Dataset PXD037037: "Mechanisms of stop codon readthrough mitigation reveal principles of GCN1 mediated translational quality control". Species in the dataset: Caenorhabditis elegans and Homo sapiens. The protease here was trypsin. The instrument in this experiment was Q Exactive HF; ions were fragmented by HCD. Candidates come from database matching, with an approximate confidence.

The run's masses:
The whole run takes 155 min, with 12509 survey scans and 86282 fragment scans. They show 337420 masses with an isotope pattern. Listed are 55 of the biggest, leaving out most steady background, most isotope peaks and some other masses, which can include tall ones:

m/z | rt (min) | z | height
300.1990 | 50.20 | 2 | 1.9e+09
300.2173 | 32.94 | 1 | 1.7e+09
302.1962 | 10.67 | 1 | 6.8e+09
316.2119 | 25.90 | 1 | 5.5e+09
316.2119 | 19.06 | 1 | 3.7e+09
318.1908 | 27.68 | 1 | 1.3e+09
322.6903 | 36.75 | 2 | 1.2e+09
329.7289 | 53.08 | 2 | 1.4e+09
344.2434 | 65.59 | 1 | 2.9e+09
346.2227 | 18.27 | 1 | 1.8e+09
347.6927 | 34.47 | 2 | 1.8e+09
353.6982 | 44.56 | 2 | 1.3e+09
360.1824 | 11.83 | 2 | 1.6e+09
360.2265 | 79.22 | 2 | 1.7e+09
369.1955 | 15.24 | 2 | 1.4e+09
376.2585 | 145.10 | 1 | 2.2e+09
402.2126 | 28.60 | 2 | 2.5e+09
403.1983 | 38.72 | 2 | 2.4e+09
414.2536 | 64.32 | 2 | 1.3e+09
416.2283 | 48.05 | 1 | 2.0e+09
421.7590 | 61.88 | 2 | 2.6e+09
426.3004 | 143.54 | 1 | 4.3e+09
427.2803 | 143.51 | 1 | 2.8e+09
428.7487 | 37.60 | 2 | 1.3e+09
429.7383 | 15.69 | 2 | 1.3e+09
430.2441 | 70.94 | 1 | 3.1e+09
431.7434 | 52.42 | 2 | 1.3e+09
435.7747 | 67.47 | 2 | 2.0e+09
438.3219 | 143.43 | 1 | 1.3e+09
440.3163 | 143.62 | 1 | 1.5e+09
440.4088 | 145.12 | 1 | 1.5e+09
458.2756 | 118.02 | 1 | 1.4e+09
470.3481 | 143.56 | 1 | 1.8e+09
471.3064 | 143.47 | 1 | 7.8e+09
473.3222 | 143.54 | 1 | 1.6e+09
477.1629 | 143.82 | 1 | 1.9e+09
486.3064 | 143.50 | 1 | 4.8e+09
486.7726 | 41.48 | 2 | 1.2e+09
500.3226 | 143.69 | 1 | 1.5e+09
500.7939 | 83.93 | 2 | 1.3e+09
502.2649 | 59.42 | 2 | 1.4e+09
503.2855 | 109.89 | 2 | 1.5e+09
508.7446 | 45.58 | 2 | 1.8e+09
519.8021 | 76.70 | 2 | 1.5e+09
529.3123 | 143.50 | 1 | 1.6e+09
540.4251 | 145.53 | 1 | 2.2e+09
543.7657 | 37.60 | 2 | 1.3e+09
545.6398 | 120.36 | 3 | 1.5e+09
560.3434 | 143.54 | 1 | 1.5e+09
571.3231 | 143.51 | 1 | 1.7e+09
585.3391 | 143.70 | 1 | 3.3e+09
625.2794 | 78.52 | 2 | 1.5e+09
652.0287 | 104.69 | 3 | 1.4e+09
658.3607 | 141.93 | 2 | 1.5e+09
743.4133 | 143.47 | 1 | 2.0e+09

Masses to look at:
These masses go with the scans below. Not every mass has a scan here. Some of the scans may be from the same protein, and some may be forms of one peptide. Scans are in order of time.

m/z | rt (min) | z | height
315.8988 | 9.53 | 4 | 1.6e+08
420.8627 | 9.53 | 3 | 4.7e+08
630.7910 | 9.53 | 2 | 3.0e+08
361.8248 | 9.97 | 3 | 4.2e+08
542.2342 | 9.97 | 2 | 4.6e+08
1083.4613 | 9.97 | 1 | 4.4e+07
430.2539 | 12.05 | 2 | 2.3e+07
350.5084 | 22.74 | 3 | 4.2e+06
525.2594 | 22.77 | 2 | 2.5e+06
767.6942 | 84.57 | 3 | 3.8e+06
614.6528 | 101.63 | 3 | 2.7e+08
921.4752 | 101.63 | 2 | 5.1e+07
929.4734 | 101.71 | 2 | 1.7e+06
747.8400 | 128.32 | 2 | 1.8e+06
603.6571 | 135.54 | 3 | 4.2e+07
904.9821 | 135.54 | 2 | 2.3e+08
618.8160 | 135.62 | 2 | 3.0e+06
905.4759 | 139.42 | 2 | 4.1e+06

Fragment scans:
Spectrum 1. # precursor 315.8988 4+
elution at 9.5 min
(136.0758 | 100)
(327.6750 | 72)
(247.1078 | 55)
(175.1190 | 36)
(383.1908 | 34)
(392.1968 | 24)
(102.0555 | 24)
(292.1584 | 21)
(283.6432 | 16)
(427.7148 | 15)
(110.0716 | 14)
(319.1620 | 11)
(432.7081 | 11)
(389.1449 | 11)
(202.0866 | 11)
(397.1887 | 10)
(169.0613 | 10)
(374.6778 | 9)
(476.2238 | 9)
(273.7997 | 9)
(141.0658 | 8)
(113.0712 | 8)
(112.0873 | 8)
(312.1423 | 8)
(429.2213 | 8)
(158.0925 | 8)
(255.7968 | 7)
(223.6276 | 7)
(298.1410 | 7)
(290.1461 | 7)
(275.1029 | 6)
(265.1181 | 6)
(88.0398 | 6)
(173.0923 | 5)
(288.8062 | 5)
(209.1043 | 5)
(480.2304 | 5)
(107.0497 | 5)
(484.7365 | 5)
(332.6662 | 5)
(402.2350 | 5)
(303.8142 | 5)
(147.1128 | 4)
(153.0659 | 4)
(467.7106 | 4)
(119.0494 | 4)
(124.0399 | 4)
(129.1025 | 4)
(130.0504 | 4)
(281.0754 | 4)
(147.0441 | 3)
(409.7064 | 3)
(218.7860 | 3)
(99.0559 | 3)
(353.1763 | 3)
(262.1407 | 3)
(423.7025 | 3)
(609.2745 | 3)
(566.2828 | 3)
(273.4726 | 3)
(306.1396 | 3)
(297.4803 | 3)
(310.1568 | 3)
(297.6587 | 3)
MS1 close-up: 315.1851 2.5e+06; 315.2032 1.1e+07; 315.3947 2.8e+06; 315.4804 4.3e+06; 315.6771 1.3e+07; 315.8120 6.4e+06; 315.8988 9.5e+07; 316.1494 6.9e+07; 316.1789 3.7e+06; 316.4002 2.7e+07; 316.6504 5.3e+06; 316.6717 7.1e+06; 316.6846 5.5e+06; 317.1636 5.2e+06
Best hit: EYNAEAHRDR - 99%
Identified fragments:
D immonium 88.04
a1+ 102.06
H immonium 110.07
R-NH3 immonium 112.09
Y immonium 136.08
y1-NH3+ 158.09
y1+ 175.12
int. AH 209.10
y5+++ 218.79
y3++ 223.63
a2+ 265.12
b2-H2O+ 275.10
y4-NH3++ 283.64
y2+ 290.15
y4++ 292.16
y5-NH3++ 319.16
y5++ 327.68
y6-H2O++ 383.19
b3-H2O+ 389.14
y6++ 392.20
y7++ 427.71
y3-NH3+ 429.22
y8-NH3++ 476.22
int. AHRD 480.23
y8++ 484.74
y4-NH3+ 566.28

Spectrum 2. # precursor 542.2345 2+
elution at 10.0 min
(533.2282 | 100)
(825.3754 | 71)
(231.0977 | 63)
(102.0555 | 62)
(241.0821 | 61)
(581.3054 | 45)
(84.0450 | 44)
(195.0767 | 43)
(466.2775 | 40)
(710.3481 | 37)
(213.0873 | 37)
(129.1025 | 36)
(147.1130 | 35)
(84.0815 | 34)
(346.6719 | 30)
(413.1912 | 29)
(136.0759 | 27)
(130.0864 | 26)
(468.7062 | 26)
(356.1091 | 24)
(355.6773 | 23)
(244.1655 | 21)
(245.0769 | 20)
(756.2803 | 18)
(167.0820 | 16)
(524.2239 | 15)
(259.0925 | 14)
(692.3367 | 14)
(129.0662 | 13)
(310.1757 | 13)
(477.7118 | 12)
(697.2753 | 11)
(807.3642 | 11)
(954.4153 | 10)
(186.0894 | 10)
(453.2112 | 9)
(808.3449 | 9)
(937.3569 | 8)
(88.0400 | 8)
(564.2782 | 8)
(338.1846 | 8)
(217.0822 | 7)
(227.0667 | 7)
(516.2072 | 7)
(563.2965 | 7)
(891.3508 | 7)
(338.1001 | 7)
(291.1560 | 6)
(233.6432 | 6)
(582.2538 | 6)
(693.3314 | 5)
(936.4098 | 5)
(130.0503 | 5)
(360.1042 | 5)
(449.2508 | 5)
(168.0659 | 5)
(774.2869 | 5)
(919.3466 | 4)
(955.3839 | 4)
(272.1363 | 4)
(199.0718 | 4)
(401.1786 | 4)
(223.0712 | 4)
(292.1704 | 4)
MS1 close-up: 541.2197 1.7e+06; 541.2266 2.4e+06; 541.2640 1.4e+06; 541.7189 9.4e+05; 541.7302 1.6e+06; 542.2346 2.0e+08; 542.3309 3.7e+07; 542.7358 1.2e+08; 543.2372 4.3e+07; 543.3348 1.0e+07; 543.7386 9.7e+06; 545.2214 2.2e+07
Best hit: EEDEDRYK - 99%
Identified fragments:
E-H2O immonium 84.05
K-NH3 immonium 84.08
D immonium 88.04
a1+ 102.06
y1-H2O+ 129.10
y1-NH3+ 130.09
Y immonium 136.08
y1+ 147.11
int. ED-CO 217.08
int. ED-H2O 227.07
a2+ 231.10
b2-H2O+ 241.08
int. ED 245.08
b2+ 259.09
int. DR 272.14
y4++ 291.16
y2+ 310.18
y5-H2O++ 346.67
y5++ 355.68
b3-H2O+ 356.11
int. DED 360.10
int. EDR 401.18
y6++ 413.19
y3-NH3+ 449.25
y3+ 466.28
y7-H2O++ 468.71
y7++ 477.71
int. DEDR 516.21
prec-H2O++ 533.23
y4-H2O+ 563.30
y4-NH3+ 564.28
y4+ 581.31
y5-H2O+ 692.34
y5+ 710.35
b6-H2O+ 756.28
b6+ 774.29
y6-H2O+ 807.36
y6-NH3+ 808.34
y6+ 825.38
b7-H2O+ 919.35
y7-H2O+ 936.41
b7+ 937.36
y7+ 954.42

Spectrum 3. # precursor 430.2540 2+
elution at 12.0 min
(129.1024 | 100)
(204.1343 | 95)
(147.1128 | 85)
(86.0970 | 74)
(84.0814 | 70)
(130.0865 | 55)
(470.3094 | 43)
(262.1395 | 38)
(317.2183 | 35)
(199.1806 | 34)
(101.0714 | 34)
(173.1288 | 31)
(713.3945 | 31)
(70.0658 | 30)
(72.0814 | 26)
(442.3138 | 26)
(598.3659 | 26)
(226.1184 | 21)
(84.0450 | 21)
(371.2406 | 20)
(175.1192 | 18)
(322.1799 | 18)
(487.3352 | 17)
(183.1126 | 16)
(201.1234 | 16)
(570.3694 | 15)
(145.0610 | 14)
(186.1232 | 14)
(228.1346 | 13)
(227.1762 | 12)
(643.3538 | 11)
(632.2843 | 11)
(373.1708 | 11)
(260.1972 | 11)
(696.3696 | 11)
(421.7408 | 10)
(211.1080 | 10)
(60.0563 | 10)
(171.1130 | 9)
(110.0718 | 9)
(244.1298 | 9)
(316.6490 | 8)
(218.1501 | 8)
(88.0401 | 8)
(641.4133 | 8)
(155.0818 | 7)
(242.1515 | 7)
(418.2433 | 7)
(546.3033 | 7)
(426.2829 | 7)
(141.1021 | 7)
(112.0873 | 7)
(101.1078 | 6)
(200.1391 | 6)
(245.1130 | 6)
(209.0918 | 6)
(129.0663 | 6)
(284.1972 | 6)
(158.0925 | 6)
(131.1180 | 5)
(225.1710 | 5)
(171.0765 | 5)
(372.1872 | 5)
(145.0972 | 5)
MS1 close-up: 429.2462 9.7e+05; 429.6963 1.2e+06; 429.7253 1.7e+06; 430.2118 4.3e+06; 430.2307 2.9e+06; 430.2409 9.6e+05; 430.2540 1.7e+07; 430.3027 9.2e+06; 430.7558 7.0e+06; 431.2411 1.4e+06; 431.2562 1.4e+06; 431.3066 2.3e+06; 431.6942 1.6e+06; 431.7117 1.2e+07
Best hit: RLTVQDK - 98%
Identified fragments:
V immonium 72.08
Q-NH3 immonium 84.05
K-NH3 immonium 84.08
L/I immonium 86.10
D immonium 88.04
Q immonium 101.07
K immonium 101.11
R-NH3 immonium 112.09
y1-H2O+ 129.10
y1-NH3+ 130.09
y1+ 147.11
y2-H2O+ 244.13
y2-NH3+ 245.11
y2+ 262.14
b3+ 371.24
y3-H2O+ 372.19
y3-NH3+ 373.17
prec-NH3++ 421.74
a4+ 442.31
b4+ 470.31
a5+ 570.37
b5+ 598.37
b6-NH3+ 696.37
b6+ 713.39

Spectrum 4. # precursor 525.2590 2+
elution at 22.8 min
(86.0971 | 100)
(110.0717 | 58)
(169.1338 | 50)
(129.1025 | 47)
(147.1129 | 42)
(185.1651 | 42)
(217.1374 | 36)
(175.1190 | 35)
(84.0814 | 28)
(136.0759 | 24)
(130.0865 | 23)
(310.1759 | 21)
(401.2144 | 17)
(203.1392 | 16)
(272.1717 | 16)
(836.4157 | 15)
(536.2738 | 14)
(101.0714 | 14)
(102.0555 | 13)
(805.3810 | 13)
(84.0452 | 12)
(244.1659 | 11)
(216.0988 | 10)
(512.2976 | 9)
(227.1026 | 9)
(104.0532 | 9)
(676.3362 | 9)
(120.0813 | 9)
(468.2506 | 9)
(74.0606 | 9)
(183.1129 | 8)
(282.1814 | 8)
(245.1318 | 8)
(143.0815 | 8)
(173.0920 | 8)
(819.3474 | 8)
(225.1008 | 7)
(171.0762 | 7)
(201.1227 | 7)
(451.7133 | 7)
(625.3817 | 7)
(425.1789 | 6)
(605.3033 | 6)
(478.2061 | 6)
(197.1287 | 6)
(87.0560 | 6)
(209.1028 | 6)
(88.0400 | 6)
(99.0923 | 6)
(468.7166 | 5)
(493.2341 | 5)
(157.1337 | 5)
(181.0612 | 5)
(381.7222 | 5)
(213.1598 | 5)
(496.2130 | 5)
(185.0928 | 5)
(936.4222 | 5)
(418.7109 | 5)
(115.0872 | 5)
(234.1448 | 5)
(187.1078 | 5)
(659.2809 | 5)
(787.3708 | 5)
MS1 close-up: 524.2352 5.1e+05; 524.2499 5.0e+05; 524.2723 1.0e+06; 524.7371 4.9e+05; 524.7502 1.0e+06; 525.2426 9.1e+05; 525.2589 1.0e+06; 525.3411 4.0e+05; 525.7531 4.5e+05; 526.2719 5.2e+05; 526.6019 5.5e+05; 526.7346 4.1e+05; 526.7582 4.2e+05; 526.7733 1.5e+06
Best hit: LMEAHSAYK - 99%
Identified fragments:
E-H2O immonium 84.05
K-NH3 immonium 84.08
L/I immonium 86.10
E immonium 102.06
M immonium 104.05
H immonium 110.07
y1-H2O+ 129.10
y1-NH3+ 130.09
Y immonium 136.08
y1+ 147.11
int. AH 209.10
a2+ 217.14
b2+ 245.13
y2+ 310.18
int. EAHS 425.18
y8++ 468.72
y5+ 605.30
y6+ 676.34
y7-H2O+ 787.37
y7+ 805.38
y8+ 936.42

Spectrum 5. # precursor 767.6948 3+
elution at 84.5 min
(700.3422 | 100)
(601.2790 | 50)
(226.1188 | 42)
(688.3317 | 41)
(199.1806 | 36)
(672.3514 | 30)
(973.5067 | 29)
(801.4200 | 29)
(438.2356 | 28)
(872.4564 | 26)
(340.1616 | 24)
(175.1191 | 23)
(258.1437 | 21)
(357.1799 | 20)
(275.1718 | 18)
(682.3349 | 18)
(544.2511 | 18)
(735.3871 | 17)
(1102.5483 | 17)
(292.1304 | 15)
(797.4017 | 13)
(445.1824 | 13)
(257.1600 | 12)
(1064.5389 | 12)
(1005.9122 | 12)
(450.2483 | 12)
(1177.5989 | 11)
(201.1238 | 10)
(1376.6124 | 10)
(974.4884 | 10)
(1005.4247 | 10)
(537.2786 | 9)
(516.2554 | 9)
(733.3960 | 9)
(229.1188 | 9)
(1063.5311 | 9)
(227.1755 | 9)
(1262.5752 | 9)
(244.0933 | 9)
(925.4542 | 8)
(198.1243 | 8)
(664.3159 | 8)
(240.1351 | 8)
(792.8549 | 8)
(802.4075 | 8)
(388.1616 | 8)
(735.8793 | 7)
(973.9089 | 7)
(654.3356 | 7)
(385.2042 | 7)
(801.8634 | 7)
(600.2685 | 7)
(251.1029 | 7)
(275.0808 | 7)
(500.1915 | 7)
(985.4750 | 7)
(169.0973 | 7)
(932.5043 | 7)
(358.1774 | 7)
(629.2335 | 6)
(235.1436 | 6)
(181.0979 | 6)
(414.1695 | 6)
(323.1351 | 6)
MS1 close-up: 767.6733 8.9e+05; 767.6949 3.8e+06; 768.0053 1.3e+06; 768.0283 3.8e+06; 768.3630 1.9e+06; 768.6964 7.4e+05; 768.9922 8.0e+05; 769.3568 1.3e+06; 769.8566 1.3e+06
Best hit: YSHGVGVPQNC[+57.0215]ETALSYYQK - 99%
Identified fragments:
int. PQ-CO 198.12
int. LS 201.12
int. PQ 226.12
b2+ 251.10
y2-H2O+ 257.16
y2-NH3+ 258.14
int. NC[+57.0215] 275.08
y2+ 275.17
b6-H2O++ 292.13
int. PQN 340.16
b3+ 388.16
int. SYY 414.17
y3+ 438.24
b4+ 445.18
int. PQNC[+57.0215] 500.19
a5+ 516.26
b5+ 544.25
b11++ 600.27
b6+ 601.28
int. PQNC[+57.0215]E 629.23
a7+ 672.35
b7-H2O+ 682.33
y5+ 688.33
b7+ 700.34
y13-NH3++ 792.85
b8+ 797.40
y6+ 801.42
y7+ 872.46
b9+ 925.45
y8+ 973.51
b18-NH3++ 1005.42
y9+ 1102.55
y10+ 1262.58
y11+ 1376.61

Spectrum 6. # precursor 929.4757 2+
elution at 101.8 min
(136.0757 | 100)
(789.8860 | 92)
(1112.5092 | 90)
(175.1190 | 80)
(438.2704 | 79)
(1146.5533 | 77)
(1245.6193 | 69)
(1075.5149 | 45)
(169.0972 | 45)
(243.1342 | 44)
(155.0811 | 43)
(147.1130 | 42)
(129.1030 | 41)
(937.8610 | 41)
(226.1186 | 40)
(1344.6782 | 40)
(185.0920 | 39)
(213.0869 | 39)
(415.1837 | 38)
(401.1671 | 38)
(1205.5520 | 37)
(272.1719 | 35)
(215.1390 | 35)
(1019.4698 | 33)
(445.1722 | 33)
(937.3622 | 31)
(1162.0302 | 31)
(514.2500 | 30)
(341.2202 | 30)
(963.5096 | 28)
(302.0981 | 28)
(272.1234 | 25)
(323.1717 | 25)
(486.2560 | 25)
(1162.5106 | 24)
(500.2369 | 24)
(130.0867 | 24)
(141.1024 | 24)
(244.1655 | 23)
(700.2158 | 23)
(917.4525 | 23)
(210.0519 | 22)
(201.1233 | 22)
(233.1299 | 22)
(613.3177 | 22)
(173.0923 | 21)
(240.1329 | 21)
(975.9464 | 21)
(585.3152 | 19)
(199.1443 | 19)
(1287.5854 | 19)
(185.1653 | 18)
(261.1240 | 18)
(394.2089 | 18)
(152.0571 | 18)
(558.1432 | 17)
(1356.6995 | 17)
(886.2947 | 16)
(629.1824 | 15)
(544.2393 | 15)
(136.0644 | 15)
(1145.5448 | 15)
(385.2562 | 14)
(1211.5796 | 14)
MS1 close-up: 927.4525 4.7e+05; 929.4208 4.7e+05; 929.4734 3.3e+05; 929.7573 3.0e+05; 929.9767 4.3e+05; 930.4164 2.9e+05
Best hit: IEGDVVVASAYSH[+15.9949]ELPR - 70%
Identified fragments:
Y immonium 136.08
y1+ 175.12
a2+ 215.14
b2+ 243.13
int. GDV 272.12
y2+ 272.17
int. EGD 302.10
y3+ 385.26
int. EGDV 401.17
b4+ 415.18
a5+ 486.26
b5+ 514.25
b6+ 613.32
y7+ 917.45
y9+ 1075.51
y10+ 1146.55
y11+ 1245.62
y12+ 1344.68

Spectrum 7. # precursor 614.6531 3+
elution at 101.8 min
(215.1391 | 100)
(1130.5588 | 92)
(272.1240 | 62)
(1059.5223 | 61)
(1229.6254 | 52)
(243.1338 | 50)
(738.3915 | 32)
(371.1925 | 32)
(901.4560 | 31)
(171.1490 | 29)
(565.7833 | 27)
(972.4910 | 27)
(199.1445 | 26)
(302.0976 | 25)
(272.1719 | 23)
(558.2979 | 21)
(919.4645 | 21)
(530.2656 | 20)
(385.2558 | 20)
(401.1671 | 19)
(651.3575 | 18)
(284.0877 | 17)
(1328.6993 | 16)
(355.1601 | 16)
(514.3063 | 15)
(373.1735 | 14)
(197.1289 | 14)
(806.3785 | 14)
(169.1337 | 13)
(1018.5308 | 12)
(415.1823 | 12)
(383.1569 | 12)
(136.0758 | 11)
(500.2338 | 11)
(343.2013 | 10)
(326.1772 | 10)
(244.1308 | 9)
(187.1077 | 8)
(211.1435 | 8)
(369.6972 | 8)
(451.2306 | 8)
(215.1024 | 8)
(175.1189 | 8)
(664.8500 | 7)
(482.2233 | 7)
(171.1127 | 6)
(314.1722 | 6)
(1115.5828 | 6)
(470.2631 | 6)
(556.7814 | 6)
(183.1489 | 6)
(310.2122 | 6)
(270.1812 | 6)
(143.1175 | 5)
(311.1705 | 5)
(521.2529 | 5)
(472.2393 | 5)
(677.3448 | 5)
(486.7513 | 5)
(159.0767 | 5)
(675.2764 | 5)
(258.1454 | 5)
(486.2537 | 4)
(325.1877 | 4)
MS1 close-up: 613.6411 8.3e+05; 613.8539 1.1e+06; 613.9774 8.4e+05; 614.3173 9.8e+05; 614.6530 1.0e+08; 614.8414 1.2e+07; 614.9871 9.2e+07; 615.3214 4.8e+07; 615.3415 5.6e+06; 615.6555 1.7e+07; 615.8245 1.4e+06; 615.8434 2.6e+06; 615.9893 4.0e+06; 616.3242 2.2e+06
Best hit: IEGDVVVASAYSHELPR - 99%
Identified fragments:
Y immonium 136.08
int. VA-CO 143.12
int. AS 159.08
int. VA 171.11
int. VV-CO 171.15
y1+ 175.12
int. LP-CO 183.15
int. DV-CO 187.11
int. VV 199.14
int. LP 211.14
int. DV 215.10
a2+ 215.14
b2+ 243.13
int. VAS 258.15
int. VVA 270.18
int. GDV 272.12
y2+ 272.17
int. EGD-H2O 284.09
int. EGD 302.10
int. DVV 314.17
y6++ 369.70
int. GDVV 371.19
y3+ 385.26
int. EGDV 401.17
b4+ 415.18
y7++ 451.23
y8++ 486.75
y9++ 530.27
y10-H2O++ 556.78
y10++ 565.78
y5+ 651.36
y12++ 664.85
y6+ 738.39
y7+ 901.46
y8+ 972.49
y9+ 1059.52
y10+ 1130.56
y11+ 1229.63
y12+ 1328.70

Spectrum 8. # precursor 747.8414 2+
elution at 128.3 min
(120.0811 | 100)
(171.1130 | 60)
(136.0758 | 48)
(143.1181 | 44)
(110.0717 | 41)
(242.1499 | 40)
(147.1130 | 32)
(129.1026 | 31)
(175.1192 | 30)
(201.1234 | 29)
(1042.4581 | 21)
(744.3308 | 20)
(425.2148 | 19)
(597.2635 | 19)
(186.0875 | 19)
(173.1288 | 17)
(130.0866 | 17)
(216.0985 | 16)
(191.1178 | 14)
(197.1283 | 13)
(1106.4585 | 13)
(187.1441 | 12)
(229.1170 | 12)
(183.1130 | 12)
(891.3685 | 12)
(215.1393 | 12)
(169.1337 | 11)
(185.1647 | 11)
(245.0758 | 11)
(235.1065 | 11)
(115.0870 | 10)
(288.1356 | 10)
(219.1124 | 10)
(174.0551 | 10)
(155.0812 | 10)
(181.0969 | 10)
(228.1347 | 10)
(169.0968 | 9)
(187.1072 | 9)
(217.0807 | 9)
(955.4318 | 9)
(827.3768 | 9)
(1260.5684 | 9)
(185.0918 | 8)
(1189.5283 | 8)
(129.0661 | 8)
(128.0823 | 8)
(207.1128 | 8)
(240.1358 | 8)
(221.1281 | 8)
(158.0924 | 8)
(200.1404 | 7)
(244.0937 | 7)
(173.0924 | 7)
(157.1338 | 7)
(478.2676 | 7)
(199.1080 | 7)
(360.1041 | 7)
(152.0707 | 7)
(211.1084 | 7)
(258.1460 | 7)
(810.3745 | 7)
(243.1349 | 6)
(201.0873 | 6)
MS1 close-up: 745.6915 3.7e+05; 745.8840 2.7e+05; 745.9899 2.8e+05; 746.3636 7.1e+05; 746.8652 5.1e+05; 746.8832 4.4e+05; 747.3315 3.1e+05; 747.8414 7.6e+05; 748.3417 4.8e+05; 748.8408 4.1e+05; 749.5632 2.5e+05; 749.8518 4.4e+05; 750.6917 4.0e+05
Best hit: AVAFSQM[+15.9949]FGDYSR - 99%
Identified fragments:
F immonium 120.08
Y immonium 136.08
a2+ 143.12
y1-NH3+ 158.09
b2+ 171.11
y1+ 175.12
int. AF-CO 191.12
int. FS-CO 207.11
int. SQ 216.10
int. AF 219.11
int. FS 235.11
b3+ 242.15
y3+ 425.21
y5+ 597.26
y6+ 744.33
y7+ 891.37
b9+ 955.43
y9-CH4SO+ 1042.46
y9+ 1106.46
y10-CH4SO+ 1189.53
y11-CH4SO+ 1260.57

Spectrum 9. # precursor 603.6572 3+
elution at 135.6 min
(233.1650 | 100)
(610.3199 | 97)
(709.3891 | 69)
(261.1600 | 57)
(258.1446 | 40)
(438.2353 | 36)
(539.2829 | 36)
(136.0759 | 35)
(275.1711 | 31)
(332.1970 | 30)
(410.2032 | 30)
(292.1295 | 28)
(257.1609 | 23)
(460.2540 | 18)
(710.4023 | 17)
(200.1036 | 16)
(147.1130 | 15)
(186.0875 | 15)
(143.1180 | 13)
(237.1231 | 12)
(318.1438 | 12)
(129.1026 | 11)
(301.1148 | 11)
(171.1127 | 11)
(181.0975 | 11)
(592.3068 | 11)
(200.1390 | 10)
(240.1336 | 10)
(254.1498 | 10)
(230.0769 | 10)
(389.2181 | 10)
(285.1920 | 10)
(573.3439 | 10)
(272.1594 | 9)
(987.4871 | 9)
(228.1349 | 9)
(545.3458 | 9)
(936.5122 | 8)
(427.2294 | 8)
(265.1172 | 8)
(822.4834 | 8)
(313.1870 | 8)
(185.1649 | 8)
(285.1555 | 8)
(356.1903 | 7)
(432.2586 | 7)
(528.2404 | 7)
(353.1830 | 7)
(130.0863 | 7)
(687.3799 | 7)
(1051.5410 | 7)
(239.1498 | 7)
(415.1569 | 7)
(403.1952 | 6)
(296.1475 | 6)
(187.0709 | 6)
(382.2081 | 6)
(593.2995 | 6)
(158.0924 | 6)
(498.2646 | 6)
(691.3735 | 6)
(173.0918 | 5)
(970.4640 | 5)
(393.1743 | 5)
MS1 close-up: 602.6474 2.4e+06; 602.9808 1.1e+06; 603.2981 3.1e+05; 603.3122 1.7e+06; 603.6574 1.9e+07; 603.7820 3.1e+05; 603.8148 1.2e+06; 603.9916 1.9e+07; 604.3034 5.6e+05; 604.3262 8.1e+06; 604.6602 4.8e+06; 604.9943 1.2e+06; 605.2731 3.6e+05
Best hit: FLAAGLNADNLVATYQK - 99%
Identified fragments:
y1-H2O+ 129.10
y1-NH3+ 130.09
Y immonium 136.08
int. GL-CO 143.12
y1+ 147.11
int. NA-CO 158.09
int. GL 171.11
int. AT 173.09
int. NA 186.09
int. AD 187.07
int. AAG 200.10
int. LN-CO 200.14
int. LN 228.13
int. DN 230.08
a2+ 233.17
int. TY-CO 237.12
int. VAT-H2O 254.15
y2-H2O+ 257.16
y2-NH3+ 258.14
b2+ 261.16
int. TY 265.12
int. VAT 272.16
y2+ 275.17
int. GLN 285.16
int. YQ 292.13
int. NAD 301.11
int. LAAG 313.19
b3+ 332.20
int. AGLN 356.19
int. TYQ 393.17
int. NADN 415.16
a5+ 432.26
y3+ 438.24
b5+ 460.25
y4+ 539.28
a6+ 545.35
b6+ 573.34
y5-H2O+ 592.31
y5-NH3+ 593.30
y5+ 610.32
b7+ 687.38
y6-H2O+ 691.37
y6+ 709.39
y8+ 936.51
b10-NH3+ 970.46
b10+ 987.49
y9+ 1051.54

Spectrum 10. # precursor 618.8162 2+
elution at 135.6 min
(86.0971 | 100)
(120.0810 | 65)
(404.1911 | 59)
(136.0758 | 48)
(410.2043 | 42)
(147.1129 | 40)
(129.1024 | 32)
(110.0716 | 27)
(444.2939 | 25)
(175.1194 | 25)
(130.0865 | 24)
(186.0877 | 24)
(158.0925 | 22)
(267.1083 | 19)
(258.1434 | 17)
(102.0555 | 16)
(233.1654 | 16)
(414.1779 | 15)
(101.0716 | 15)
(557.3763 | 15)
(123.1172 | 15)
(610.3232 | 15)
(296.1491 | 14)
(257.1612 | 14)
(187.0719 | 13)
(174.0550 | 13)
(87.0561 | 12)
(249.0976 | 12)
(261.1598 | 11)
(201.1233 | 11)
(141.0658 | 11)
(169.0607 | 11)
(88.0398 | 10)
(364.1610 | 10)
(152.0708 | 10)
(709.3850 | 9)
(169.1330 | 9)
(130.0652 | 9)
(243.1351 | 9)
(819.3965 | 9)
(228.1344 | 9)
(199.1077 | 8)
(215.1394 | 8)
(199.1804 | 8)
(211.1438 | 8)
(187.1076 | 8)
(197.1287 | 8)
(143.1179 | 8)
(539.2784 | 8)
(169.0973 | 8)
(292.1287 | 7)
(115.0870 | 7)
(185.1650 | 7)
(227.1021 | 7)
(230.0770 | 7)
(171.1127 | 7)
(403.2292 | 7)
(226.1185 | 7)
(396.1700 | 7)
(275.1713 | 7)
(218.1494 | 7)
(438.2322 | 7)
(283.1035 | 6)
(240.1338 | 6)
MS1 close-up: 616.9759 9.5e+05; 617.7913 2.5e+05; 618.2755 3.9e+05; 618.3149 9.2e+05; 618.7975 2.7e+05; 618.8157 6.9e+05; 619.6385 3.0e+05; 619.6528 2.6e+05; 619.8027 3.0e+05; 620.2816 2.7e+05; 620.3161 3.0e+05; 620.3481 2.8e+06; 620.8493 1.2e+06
Compared with scan 9, the neutral mass is about 572.33 Da lighter. The peaks in common include scan 9's y1+, y2+, y3+, y4+, y5+ and y6+.
Best hit: NADNLVATYQK - 99%
Identified fragments:
L/I immonium 86.10
a1+ 87.06
D immonium 88.04
Q immonium 101.07
y1-H2O+ 129.10
y1-NH3+ 130.09
Y immonium 136.08
y1+ 147.11
a2+ 158.09
b2-NH3+ 169.06
b2+ 186.09
y2-H2O+ 257.16
y2-NH3+ 258.14
y2+ 275.17
b3-H2O+ 283.10
y7-NH3++ 403.23
y3+ 438.23
y4+ 539.28
y5+ 610.32
y6+ 709.39

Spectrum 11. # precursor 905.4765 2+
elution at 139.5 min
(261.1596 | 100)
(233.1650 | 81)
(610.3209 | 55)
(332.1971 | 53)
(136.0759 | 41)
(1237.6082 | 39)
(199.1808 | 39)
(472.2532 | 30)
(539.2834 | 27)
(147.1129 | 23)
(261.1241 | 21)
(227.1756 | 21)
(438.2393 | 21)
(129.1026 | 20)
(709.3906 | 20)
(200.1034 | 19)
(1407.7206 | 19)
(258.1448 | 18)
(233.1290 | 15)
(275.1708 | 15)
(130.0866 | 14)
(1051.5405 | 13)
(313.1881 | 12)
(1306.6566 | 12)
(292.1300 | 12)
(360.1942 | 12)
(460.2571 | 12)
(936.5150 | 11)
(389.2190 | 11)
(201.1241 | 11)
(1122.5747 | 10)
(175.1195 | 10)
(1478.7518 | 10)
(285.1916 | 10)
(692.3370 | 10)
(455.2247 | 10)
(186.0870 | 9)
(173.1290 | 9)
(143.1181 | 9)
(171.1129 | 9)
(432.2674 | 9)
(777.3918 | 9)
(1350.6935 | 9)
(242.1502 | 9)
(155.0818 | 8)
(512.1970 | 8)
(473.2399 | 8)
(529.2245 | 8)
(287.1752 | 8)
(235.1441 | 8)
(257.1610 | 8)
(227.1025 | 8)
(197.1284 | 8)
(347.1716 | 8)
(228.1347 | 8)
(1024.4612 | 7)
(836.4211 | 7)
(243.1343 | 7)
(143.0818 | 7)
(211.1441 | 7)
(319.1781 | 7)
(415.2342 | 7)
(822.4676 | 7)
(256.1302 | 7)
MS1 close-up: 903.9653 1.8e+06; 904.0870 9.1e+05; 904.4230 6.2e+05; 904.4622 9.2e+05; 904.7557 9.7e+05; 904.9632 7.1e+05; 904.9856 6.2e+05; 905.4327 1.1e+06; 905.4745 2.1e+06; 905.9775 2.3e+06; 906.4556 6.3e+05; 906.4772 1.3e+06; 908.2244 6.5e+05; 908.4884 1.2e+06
Against scan 9, the neutral mass is about 0.99 Da heavier. Shared peaks include scan 9's y1+, y2+, y3+, y4+, y5+, y6+, y8+ and y9+.
Best hit: FLAAGLN[+0.9840]ADNLVATYQK - 99%
Identified fragments:
y1-H2O+ 129.10
y1-NH3+ 130.09
Y immonium 136.08
int. AA 143.08
int. GL-CO 143.12
y1+ 147.11
int. GL 171.11
int. AAG 200.10
int. NL 228.13
a2+ 233.17
int. AGL 242.15
y2-H2O+ 257.16
y2-NH3+ 258.14
b2+ 261.16
y2+ 275.17
int. YQ 292.13
int. LAAG 313.19
b3+ 332.20
y3+ 438.24
b5+ 460.26
y4+ 539.28
y5+ 610.32
y6+ 709.39
y7+ 822.47
y8+ 936.52
y9+ 1051.54
y10+ 1122.57
y11+ 1237.61
y12+ 1350.69
y13+ 1407.72
y14+ 1478.75

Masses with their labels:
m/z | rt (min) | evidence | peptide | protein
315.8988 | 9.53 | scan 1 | EYNAEAHRDR | rpl-5
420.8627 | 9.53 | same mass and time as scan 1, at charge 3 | EYNAEAHRDR | rpl-5
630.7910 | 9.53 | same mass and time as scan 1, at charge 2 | EYNAEAHRDR | rpl-5
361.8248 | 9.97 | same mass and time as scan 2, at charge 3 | EEDEDRYK | rpl-5
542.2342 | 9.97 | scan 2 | EEDEDRYK | rpl-5
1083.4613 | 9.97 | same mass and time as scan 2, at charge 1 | EEDEDRYK | rpl-5
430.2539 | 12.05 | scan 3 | RLTVQDK | rpl-5
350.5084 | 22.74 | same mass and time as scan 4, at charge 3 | LMEAHSAYK | sel-1
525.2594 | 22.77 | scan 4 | LMEAHSAYK | sel-1
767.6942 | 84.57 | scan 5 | YSHGVGVPQNC[+57.0215]ETALSYYQK | sel-1
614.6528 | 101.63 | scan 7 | IEGDVVVASAYSHELPR | rpl-5
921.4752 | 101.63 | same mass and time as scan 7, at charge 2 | IEGDVVVASAYSHELPR | rpl-5
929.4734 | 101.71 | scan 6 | IEGDVVVASAYSH[+15.9949]ELPR (uncertain) | rpl-5, if the peptide is right
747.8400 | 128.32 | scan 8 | AVAFSQM[+15.9949]FGDYSR | sel-1
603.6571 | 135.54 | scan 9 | FLAAGLNADNLVATYQK | rpl-5
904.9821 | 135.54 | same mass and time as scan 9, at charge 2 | FLAAGLNADNLVATYQK | rpl-5
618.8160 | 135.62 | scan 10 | NADNLVATYQK | rpl-5
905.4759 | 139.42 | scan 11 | FLAAGLN[+0.9840]ADNLVATYQK | rpl-5

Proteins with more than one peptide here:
- Scans 1, 2, 3, 7, 9, 10 and 11: 6 peptides of Large ribosomal subunit protein uL18 (rpl-5, P49405). These scans cover residues 35-41, 69-85, 188-197, 212-219 and 225-241 of its 293 residues. Scan 6 may belong here too.
- Scans 4, 5 and 8: 3 peptides of S5 DRBM domain-containing protein (sel-1, G5EFG0). These scans cover residues 136-148, 214-233 and 479-487 of its 685 residues.